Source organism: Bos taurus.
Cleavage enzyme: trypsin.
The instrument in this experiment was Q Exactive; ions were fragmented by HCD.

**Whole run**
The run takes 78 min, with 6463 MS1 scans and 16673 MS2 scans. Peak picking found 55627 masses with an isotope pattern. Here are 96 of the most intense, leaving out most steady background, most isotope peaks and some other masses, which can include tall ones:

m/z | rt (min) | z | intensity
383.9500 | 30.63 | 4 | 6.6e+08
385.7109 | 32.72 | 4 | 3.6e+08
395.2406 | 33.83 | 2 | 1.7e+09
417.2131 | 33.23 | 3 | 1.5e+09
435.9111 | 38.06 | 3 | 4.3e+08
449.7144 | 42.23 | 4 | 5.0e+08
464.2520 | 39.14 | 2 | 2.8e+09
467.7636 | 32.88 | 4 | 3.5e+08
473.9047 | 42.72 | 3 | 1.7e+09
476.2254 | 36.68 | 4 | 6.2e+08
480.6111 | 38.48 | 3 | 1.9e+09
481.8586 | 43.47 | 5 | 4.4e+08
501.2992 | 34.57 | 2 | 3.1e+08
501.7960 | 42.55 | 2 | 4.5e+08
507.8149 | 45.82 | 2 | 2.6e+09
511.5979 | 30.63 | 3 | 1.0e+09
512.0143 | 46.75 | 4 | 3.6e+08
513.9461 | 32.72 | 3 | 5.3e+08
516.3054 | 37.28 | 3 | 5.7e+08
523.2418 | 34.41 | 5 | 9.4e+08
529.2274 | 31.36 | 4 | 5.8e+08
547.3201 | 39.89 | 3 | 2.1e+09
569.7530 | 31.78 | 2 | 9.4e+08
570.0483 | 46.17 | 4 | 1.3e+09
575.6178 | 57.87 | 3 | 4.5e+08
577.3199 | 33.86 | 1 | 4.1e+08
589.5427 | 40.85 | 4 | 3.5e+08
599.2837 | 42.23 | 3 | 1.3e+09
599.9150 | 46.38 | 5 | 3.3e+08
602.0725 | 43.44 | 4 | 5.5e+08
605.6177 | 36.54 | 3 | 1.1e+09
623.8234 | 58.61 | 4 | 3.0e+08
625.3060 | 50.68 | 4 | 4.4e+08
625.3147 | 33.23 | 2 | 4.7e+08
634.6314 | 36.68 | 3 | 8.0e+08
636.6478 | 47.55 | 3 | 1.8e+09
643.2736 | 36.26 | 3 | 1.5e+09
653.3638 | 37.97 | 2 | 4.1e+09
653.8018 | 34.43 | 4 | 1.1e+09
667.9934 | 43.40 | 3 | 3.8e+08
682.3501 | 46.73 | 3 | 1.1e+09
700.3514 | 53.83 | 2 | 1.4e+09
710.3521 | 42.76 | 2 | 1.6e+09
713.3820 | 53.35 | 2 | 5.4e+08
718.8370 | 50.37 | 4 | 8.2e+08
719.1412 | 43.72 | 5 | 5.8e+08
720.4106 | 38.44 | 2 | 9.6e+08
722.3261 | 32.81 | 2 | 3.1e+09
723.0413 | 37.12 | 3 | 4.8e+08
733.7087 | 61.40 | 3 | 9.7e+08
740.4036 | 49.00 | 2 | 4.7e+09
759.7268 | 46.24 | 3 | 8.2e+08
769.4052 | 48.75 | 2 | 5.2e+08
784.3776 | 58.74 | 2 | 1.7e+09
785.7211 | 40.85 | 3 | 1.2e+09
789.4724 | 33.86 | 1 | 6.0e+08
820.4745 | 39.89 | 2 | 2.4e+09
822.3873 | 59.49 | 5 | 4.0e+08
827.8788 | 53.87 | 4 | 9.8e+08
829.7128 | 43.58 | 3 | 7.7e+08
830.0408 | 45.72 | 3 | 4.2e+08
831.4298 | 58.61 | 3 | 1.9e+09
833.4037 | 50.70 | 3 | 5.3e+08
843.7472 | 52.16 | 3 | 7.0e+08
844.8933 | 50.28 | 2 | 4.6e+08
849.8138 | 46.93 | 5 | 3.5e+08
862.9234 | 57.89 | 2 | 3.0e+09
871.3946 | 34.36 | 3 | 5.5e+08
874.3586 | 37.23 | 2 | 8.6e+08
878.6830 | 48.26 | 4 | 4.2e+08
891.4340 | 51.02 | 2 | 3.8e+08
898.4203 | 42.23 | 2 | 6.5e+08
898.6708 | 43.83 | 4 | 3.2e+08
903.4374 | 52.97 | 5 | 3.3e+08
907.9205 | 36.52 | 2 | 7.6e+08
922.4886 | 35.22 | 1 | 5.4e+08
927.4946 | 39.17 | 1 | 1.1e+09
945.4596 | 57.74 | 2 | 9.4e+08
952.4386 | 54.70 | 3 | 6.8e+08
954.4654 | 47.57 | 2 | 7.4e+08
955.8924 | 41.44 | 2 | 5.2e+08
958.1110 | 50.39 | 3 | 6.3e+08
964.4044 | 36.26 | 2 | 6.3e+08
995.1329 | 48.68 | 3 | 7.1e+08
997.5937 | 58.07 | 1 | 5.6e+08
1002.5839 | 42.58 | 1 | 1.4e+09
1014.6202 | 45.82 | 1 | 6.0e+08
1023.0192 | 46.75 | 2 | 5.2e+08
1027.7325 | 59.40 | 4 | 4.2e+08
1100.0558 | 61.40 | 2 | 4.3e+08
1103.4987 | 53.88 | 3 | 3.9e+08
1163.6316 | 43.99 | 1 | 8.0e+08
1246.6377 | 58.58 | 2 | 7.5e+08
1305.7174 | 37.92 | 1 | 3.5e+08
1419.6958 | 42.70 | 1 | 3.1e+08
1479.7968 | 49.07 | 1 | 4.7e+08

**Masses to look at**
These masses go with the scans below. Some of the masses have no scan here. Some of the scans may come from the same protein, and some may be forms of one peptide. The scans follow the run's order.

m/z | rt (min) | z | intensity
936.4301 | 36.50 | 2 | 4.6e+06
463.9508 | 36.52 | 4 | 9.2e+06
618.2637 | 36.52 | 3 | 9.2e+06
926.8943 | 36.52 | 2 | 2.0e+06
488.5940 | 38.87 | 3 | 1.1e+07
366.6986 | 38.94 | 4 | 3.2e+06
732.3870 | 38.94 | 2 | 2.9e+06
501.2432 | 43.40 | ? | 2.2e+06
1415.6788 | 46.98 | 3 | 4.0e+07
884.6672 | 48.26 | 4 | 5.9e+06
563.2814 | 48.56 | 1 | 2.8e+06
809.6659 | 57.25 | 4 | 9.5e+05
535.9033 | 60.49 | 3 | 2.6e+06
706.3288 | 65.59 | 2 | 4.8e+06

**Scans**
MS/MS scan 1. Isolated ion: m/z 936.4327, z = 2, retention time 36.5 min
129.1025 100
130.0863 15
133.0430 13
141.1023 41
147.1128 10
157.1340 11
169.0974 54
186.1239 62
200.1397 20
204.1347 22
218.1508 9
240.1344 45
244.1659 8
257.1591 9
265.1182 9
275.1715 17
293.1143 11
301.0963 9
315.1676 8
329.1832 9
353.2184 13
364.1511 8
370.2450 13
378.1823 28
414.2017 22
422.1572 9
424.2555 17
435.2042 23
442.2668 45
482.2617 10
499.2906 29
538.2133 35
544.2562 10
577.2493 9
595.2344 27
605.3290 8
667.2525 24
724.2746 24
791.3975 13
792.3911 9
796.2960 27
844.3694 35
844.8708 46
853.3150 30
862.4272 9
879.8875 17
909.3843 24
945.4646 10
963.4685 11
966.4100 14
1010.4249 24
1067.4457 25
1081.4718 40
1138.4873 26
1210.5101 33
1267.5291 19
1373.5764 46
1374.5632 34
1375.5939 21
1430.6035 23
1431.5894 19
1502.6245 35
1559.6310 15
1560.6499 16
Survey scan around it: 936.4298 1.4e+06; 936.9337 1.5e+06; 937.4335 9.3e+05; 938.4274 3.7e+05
Sequence: LAK[+57.0215]EYEATLEEC[+57.0215]C[+57.0215]AK
Estimated probability: 60%
Other candidates: LAKEYE[+57.0215]ATLEEC[+57.0215]C[+57.0215]AK, probability 15%
Protein: Albumin (ALB, P02769), if the peptide is right
Labelled peaks (best match): [(147.1128, "y1"), (218.1508, "y2"), (378.1823, "y3"), (538.2133, "y4"), (667.2525, "y5"), (796.2960, "y6"), (909.3843, "y7"), (1010.4249, "y8"), (1081.4718, "y9"), (1210.5101, "y10"), (1373.5764, "y11"), (1502.6245, "y12"), (844.3694, "y13 2+"), (879.8875, "y14 2+"), (370.2450, "b3"), (499.2906, "b4"), (791.3975, "b6"), (862.4272, "b7"), (963.4685, "b8"), (129.1025, "y1-H2O"), (130.0863, "y1-NH3"), (200.1397, "y2-H2O"), (353.2184, "b3-NH3"), (482.2617, "b4-NH3"), (945.4646, "b8-H2O"), (157.1340, "a2"), (364.1511, "YEA internal"), (422.1572, "EYE internal"), (133.0430, "immonium C(cam)"), (844.8708, "y13 2+ isotope")]

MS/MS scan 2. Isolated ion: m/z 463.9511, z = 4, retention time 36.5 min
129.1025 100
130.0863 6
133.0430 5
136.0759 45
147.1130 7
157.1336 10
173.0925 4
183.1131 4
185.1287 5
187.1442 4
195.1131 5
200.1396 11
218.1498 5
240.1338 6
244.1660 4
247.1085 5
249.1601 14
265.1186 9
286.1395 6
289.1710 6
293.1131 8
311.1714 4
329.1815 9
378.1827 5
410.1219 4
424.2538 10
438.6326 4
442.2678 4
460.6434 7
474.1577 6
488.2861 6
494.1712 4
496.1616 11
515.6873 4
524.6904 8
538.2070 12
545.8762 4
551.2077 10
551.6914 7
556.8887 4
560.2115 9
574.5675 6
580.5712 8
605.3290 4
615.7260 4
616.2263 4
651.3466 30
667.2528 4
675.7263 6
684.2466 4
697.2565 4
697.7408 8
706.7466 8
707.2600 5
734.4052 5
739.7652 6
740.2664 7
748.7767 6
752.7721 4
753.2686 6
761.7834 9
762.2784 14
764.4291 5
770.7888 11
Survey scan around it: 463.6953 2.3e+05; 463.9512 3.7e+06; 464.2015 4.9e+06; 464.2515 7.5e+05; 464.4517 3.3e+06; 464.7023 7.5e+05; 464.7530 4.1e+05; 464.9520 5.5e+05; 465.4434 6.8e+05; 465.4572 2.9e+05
Sequence: LAKEYEATLEEC[+57.0215]C[+57.0215]AK with a calcium ion in place of two protons (+37.947 Da) (unlocalised)
Estimated probability: 90%
Protein: Albumin (ALB, P02769)
Labelled peaks: [(147.1130, "y1"), (218.1498, "y2"), (378.1827, "y3"), (538.2070, "y4"), (667.2528, "y5"), (524.6904, "y8 2+"), (560.2115, "y9 2+"), (770.7888, "y12 2+"), (556.8887, "y13 3+"), (580.5712, "y14 3+"), (185.1287, "b2"), (442.2678, "b4"), (605.3290, "b5"), (129.1025, "y1-H2O"), (130.0863, "y1-NH3"), (200.1396, "y2-H2O"), (515.6873, "y8-H2O 2+"), (551.2077, "y9-H2O 2+"), (551.6914, "y9-NH3 2+"), (615.7260, "y10-H2O 2+"), (616.2263, "y10-NH3 2+"), (697.2565, "y11-H2O 2+"), (697.7408, "y11-NH3 2+"), (761.7834, "y12-H2O 2+"), (762.2784, "y12-NH3 2+"), (424.2538, "b4-H2O"), (157.1336, "a2"), (311.1714, "AKE-H2O internal"), (329.1815, "AKE internal"), (410.1219, "LE[+37.9469]E internal"), (133.0430, "immonium C(cam)"), (136.0759, "immonium Y")]

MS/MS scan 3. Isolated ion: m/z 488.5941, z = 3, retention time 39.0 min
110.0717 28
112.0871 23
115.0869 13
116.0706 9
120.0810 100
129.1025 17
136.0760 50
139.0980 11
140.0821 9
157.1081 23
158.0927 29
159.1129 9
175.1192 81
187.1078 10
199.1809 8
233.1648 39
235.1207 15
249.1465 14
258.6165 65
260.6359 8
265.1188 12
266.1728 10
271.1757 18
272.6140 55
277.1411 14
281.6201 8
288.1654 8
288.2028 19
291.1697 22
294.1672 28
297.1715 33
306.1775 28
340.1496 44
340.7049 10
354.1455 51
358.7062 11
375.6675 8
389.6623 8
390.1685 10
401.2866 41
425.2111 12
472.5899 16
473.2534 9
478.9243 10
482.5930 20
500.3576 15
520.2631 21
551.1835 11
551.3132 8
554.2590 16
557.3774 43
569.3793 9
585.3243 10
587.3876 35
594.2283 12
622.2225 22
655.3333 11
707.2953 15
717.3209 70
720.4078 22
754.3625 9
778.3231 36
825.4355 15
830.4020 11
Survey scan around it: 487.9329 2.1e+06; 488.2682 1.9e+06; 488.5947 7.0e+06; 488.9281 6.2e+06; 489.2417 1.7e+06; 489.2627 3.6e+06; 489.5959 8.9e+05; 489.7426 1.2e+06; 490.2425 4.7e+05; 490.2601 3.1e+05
Sequence: RHPEYAVSVLLR, carrying an aluminium ion in place of three protons (+23.958 Da) at an undetermined site
Estimated probability: 90%
Protein: Albumin (ALB, P02769)
Labelled peaks: [(175.1192, "y1"), (288.2028, "y2"), (401.2866, "y3"), (500.3576, "y4"), (587.3876, "y5"), (294.1672, "b2"), (272.6140, "b4 2+"), (354.1455, "b5 2+"), (778.3231, "b6"), (389.6623, "b6 2+"), (157.1081, "y1-H2O"), (158.0927, "y1-NH3"), (271.1757, "y2-NH3"), (569.3793, "y5-H2O"), (277.1411, "b2-NH3"), (187.1078, "b3-H2O 2+"), (266.1728, "a2"), (482.5930, "precursor-H2O 3+"), (551.1835, "HPE[+23.9581]Y internal"), (110.0717, "immonium H"), (112.0871, "immonium R-NH3"), (136.0760, "immonium Y")]

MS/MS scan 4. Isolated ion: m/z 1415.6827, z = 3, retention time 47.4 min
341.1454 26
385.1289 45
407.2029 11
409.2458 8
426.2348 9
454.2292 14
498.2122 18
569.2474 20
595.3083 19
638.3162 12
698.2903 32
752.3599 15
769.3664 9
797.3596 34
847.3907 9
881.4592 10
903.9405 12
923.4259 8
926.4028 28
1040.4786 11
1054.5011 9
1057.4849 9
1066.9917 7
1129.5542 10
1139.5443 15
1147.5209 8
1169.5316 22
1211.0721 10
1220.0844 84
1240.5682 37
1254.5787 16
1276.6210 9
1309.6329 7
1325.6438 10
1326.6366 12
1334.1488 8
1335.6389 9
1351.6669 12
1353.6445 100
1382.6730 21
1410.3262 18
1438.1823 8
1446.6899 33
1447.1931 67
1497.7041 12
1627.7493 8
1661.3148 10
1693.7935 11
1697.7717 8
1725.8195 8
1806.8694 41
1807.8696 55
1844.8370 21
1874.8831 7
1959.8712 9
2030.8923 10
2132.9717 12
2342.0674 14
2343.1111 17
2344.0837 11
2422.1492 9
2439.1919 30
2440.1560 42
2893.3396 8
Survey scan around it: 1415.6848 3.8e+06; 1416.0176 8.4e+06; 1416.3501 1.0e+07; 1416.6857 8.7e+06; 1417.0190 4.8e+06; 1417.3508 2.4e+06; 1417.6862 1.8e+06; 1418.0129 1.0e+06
Sequence: SHC[+57.0215]IAEVEKDAIPENLPPLTADFAEDKDVC[+57.0215]KNYQEAK
Estimated probability: 99%
Protein: Albumin (ALB, P02769)
Labelled peaks: [(638.3162, "y5"), (752.3599, "y6"), (1040.4786, "y8"), (1139.5443, "y9"), (1254.5787, "y10"), (1382.6730, "y11"), (1497.7041, "y12"), (1697.7717, "y14"), (1844.8370, "y15"), (1959.8712, "y16"), (2030.8923, "y17"), (2342.0674, "y20"), (2439.1919, "y21"), (1220.0844, "y21 2+"), (1276.6210, "y22 2+"), (1446.6899, "y25 2+"), (385.1289, "b3"), (498.2122, "b4"), (569.2474, "b5"), (698.2903, "b6"), (797.3596, "b7"), (926.4028, "b8"), (1054.5011, "b9"), (1169.5316, "b10"), (1240.5682, "b11"), (1353.6445, "b12"), (1693.7935, "b15"), (847.3907, "b15 2+"), (1806.8694, "b16"), (903.9405, "b16 2+"), (1057.4849, "y18-H2O 2+"), (2422.1492, "y21-NH3"), (1211.0721, "y21-H2O 2+"), (1438.1823, "y25-NH3 2+"), (1335.6389, "b12-H2O"), (769.3664, "a7"), (1325.6438, "a12"), (341.1454, "PEN internal"), (409.2458, "PPLT internal"), (454.2292, "IPEN internal"), (595.3083, "PPLTAD internal"), (1326.6366, "a12 isotope"), (1447.1931, "y25 2+ isotope"), (1807.8696, "b16 isotope")]

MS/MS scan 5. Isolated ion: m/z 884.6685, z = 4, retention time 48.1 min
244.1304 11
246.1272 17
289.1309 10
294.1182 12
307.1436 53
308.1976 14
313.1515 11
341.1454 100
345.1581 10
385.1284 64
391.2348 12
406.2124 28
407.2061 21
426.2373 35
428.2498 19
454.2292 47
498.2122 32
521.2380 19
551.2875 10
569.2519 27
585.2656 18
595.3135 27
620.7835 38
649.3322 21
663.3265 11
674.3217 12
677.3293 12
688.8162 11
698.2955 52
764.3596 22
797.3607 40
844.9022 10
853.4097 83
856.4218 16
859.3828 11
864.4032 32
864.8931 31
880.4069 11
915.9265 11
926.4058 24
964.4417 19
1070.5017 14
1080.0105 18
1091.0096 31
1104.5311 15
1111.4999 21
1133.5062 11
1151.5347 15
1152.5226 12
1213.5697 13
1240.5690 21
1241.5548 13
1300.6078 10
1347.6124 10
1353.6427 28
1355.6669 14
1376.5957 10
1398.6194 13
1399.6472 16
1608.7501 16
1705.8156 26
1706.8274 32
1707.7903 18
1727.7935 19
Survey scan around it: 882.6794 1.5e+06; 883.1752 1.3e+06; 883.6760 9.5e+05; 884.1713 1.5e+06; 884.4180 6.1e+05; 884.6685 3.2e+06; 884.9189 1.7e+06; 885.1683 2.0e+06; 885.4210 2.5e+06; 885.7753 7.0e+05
Against scan 4, this peptide measures about 709.38 Da lighter. Shared peaks include that scan's b3, b4, b5, b6, b7, b8, b11 and b12.
Sequence: SHC[+57.0215]IAEVEKDAIPENLPPLTADFAEDKDVC[+57.0215]K + an aluminium ion in place of three protons (+23.958 Da) (site open)
Estimated probability: 90%
Protein: Albumin (ALB, P02769)
Labelled peaks: [(307.1436, "y2"), (406.2124, "y3"), (521.2380, "y4"), (649.3322, "y5"), (764.3596, "y6"), (964.4417, "y8"), (1111.4999, "y9"), (1398.6194, "y12"), (1608.7501, "y14"), (1705.8156, "y15"), (853.4097, "y15 2+"), (1241.5548, "y22 2+"), (1104.5311, "y29 3+"), (385.1284, "b3"), (498.2122, "b4"), (569.2519, "b5"), (698.2955, "b6"), (797.3607, "b7"), (926.4058, "b8"), (585.2656, "b10 2+"), (1240.5690, "b11"), (620.7835, "b11 2+"), (1353.6427, "b12"), (677.3293, "b12 2+"), (859.3828, "b15 2+"), (915.9265, "b16 2+"), (289.1309, "y2-H2O"), (844.9022, "y15-NH3 2+"), (880.4069, "precursor-NH3 4+"), (244.1304, "KD internal"), (308.1976, "LPP internal"), (345.1581, "C[+57.0215]IA internal"), (428.2498, "KDAI internal"), (1706.8274, "y15 isotope")]

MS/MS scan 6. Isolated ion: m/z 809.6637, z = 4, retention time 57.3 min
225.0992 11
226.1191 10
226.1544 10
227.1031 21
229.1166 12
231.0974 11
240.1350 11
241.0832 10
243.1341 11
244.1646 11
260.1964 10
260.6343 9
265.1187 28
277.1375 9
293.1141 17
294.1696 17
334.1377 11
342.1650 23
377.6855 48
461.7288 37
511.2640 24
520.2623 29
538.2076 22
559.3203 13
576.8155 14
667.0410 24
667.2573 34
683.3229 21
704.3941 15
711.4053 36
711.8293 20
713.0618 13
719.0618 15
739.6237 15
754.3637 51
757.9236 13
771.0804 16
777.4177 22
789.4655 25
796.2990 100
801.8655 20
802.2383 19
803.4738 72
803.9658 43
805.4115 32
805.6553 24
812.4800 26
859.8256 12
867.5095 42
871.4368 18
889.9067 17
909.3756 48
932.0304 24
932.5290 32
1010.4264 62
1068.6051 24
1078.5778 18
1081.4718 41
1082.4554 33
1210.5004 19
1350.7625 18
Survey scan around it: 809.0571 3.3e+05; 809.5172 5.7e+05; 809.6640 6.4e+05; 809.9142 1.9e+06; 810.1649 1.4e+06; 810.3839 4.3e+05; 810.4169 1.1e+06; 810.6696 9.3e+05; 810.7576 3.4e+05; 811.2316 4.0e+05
Sequence: RHPEYAVSVLLRLAKEYEATLEEC[+57.0215]C[+57.0215]AK
Estimated probability: 99%
Protein: Albumin (ALB, P02769)
Labelled peaks: [(538.2076, "y4"), (667.2573, "y5"), (796.2990, "y6"), (909.3756, "y7"), (1010.4264, "y8"), (1081.4718, "y9"), (1210.5004, "y10"), (294.1696, "b2"), (520.2623, "b4"), (260.6343, "b4 2+"), (683.3229, "b5"), (342.1650, "b5 2+"), (754.3637, "b6"), (377.6855, "b6 2+"), (576.8155, "b10 2+"), (711.4053, "b12 2+"), (803.4738, "b14 2+"), (867.5095, "b15 2+"), (932.0304, "b16 2+"), (719.0618, "b18 3+"), (277.1375, "b2-NH3"), (461.7288, "b8-H2O 2+"), (511.2640, "b9-H2O 2+"), (805.4115, "precursor-NH3 4+"), (227.1031, "PE internal"), (243.1341, "LE internal"), (265.1187, "EY-CO internal"), (293.1141, "EY internal"), (805.6553, "precursor-NH3 4+ isotope"), (932.5290, "b16 2+ isotope")]

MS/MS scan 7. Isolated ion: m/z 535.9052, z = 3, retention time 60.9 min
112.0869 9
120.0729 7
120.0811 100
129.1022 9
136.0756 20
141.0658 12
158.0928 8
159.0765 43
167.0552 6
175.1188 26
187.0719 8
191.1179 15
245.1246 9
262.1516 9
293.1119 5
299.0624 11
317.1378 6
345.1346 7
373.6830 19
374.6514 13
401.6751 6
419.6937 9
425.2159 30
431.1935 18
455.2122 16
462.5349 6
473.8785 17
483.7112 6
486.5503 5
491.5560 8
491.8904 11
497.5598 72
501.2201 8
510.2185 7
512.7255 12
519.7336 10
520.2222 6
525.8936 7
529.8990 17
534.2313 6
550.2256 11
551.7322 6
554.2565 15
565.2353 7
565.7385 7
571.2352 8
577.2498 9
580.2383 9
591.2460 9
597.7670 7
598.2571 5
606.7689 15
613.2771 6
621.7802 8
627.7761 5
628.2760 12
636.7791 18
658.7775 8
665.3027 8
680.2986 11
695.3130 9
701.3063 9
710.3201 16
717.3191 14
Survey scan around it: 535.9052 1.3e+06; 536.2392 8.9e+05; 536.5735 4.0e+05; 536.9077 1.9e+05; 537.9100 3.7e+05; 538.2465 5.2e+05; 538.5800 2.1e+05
Sequence: unknown

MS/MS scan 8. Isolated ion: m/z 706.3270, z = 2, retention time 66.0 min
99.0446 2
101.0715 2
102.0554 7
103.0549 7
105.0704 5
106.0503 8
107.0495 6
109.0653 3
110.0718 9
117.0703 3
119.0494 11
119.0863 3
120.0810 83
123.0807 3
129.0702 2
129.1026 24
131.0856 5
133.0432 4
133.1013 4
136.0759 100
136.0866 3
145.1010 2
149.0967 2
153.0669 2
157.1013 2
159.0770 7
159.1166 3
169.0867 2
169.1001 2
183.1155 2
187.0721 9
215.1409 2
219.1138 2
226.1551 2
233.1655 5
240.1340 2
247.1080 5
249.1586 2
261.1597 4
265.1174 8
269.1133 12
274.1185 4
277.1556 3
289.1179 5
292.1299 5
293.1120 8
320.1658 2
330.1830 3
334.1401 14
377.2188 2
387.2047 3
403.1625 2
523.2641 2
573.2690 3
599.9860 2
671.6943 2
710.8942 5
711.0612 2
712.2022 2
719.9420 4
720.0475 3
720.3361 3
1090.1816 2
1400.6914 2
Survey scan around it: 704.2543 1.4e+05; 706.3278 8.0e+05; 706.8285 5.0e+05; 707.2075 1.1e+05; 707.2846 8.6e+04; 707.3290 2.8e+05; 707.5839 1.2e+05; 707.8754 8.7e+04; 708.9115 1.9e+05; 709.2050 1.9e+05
Sequence: DAFLGSFLYEYS
Estimated probability: 30%
Protein: Albumin (ALB, P02769), if the peptide is right
Labelled peaks: [(106.0503, "y1"), (269.1133, "y2"), (187.0721, "b2"), (334.1401, "b3"), (573.2690, "b6-H2O"), (720.3361, "b7-H2O"), (159.0770, "a2"), (219.1138, "AF internal"), (233.1655, "FL-CO internal"), (249.1586, "LY-CO internal"), (261.1597, "FL internal"), (265.1174, "YE-CO internal"), (274.1185, "GSF-H2O internal"), (277.1556, "LY internal"), (292.1299, "GSF internal"), (293.1120, "YE internal"), (102.0554, "immonium E"), (120.0810, "immonium F"), (136.0759, "immonium Y")]

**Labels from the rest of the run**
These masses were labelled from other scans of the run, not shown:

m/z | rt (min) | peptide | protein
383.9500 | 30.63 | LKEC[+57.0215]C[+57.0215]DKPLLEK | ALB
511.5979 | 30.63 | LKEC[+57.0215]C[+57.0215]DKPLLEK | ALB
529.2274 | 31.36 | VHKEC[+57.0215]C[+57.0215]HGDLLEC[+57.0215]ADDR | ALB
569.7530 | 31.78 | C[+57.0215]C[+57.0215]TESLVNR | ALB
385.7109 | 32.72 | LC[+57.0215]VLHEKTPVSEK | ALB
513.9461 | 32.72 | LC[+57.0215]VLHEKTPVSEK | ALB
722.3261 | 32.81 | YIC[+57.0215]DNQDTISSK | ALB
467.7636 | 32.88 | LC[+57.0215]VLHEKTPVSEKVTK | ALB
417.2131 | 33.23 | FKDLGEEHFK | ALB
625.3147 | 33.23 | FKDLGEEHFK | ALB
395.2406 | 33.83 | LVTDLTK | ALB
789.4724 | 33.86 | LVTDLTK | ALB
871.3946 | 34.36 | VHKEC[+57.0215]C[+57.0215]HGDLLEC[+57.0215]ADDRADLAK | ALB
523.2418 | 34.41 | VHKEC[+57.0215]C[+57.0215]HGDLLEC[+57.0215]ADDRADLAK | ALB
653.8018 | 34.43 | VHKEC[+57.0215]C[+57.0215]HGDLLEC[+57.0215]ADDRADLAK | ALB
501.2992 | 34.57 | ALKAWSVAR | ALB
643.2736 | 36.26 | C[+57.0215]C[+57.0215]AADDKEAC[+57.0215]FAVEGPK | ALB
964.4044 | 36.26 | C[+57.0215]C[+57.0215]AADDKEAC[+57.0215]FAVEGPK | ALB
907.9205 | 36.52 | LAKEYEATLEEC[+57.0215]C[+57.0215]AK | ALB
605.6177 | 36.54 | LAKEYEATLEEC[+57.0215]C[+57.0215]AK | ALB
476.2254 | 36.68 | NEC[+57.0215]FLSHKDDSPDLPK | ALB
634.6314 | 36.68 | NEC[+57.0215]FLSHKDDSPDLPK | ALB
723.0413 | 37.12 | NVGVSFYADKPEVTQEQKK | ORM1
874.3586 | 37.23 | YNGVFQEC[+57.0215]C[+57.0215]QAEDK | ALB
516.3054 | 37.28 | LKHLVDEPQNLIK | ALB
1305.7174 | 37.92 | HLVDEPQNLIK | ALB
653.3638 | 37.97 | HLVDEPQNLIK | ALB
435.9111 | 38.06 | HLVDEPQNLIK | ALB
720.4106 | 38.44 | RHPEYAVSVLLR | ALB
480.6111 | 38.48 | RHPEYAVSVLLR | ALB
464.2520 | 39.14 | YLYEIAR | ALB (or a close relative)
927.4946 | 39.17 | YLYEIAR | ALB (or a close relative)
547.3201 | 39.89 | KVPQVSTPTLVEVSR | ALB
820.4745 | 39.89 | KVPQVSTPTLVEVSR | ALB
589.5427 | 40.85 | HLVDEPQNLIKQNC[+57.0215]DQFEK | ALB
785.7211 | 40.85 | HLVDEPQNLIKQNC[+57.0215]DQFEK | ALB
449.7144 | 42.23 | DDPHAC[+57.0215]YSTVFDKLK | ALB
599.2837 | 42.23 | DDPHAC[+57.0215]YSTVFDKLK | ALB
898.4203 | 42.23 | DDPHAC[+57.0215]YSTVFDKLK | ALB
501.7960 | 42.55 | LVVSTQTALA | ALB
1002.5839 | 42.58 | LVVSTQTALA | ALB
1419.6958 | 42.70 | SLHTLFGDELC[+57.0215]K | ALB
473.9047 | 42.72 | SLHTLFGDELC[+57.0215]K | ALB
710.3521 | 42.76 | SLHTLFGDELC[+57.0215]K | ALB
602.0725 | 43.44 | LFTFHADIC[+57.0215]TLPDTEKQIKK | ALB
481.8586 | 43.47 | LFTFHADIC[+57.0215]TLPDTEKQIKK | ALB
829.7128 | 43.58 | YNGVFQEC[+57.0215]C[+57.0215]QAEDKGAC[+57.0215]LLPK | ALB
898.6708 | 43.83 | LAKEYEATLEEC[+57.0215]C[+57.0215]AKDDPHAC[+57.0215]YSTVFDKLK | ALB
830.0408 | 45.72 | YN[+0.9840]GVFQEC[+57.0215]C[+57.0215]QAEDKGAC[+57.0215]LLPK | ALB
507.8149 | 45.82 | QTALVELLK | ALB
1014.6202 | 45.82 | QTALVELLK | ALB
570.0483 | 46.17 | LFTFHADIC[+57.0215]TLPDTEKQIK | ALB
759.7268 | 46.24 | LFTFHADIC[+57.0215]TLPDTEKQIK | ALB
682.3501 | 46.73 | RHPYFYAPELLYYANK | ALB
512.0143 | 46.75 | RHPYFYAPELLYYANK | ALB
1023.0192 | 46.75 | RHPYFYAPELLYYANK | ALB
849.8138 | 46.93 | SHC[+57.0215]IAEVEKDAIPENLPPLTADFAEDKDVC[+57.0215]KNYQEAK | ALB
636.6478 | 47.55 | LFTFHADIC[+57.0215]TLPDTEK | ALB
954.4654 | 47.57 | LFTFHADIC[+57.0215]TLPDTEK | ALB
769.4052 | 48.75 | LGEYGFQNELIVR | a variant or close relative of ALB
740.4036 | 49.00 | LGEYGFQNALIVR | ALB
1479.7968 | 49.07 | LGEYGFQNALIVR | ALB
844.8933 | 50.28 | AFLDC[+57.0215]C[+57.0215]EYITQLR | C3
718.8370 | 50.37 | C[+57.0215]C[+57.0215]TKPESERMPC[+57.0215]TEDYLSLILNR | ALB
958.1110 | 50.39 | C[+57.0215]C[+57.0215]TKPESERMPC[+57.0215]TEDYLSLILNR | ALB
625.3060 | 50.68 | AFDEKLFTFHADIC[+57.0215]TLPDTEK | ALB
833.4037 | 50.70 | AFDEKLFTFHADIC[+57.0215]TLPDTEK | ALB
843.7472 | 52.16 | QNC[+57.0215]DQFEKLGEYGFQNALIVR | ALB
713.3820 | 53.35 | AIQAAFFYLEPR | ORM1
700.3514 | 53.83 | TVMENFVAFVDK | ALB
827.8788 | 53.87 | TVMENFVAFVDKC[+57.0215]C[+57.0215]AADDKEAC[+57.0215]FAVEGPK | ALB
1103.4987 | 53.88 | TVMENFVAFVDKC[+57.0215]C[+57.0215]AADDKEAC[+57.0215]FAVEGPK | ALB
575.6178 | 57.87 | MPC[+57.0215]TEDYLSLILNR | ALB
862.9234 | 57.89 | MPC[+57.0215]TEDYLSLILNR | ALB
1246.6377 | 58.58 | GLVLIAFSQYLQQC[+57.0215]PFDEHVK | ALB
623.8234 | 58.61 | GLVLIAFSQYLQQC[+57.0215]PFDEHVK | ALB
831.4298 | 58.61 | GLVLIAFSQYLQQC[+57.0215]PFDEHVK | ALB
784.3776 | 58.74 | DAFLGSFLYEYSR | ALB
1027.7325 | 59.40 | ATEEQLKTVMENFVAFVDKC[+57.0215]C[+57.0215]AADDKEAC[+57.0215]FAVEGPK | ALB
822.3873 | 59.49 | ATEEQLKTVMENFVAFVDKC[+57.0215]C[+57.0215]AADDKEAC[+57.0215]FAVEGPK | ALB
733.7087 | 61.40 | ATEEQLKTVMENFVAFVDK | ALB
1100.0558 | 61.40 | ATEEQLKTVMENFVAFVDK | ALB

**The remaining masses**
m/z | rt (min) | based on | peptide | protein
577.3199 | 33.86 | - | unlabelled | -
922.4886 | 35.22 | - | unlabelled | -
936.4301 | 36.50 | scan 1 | LAK[+57.0215]EYEATLEEC[+57.0215]C[+57.0215]AK (uncertain) | ALB, if the peptide is right
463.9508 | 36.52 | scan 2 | LAKEYEATLEEC[+57.0215]C[+57.0215]AK + a calcium ion in place of two protons (+37.947 Da) (site open) | ALB
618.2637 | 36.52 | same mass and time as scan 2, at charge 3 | LAKEYEATLEEC[+57.0215]C[+57.0215]AK with a calcium ion in place of two protons (+37.947 Da); the site is not settled | ALB
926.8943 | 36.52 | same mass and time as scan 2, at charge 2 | LAKEYEATLEEC[+57.0215]C[+57.0215]AK plus a calcium ion in place of two protons (+37.947 Da), site not determined | ALB
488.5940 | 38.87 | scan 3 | RHPEYAVSVLLR with an aluminium ion in place of three protons (+23.958 Da) (unlocalised) | ALB
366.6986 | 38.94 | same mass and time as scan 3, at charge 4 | RHPEYAVSVLLR and an aluminium ion in place of three protons (+23.958 Da), position not fixed by the fragments | ALB
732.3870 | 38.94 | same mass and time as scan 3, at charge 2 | RHPEYAVSVLLR and an aluminium ion in place of three protons (+23.958 Da), position not fixed by the fragments | ALB
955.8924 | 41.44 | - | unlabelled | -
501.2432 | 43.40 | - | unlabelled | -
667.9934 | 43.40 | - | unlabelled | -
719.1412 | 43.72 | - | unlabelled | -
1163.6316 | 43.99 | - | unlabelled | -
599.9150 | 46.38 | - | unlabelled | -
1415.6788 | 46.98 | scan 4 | SHC[+57.0215]IAEVEKDAIPENLPPLTADFAEDKDVC[+57.0215]KNYQEAK | ALB
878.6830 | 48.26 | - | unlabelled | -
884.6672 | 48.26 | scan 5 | SHC[+57.0215]IAEVEKDAIPENLPPLTADFAEDKDVC[+57.0215]K with an aluminium ion in place of three protons (+23.958 Da); the site is not settled | ALB
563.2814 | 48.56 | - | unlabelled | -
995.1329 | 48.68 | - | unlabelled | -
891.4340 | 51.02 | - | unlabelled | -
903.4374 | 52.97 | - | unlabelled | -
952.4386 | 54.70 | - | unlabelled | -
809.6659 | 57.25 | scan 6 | RHPEYAVSVLLRLAKEYEATLEEC[+57.0215]C[+57.0215]AK | ALB
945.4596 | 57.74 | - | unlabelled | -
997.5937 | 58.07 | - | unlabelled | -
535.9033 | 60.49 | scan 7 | unlabelled | -
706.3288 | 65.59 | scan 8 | DAFLGSFLYEYS (only a guess) | ALB, if the peptide is right

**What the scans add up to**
- Scans 2, 3, 4, 5 and 6: 5 peptides of Albumin (ALB, P02769). These scans cover residues 310-346 and 360-386 of its 607 residues. Scans 1 and 8 may belong here too.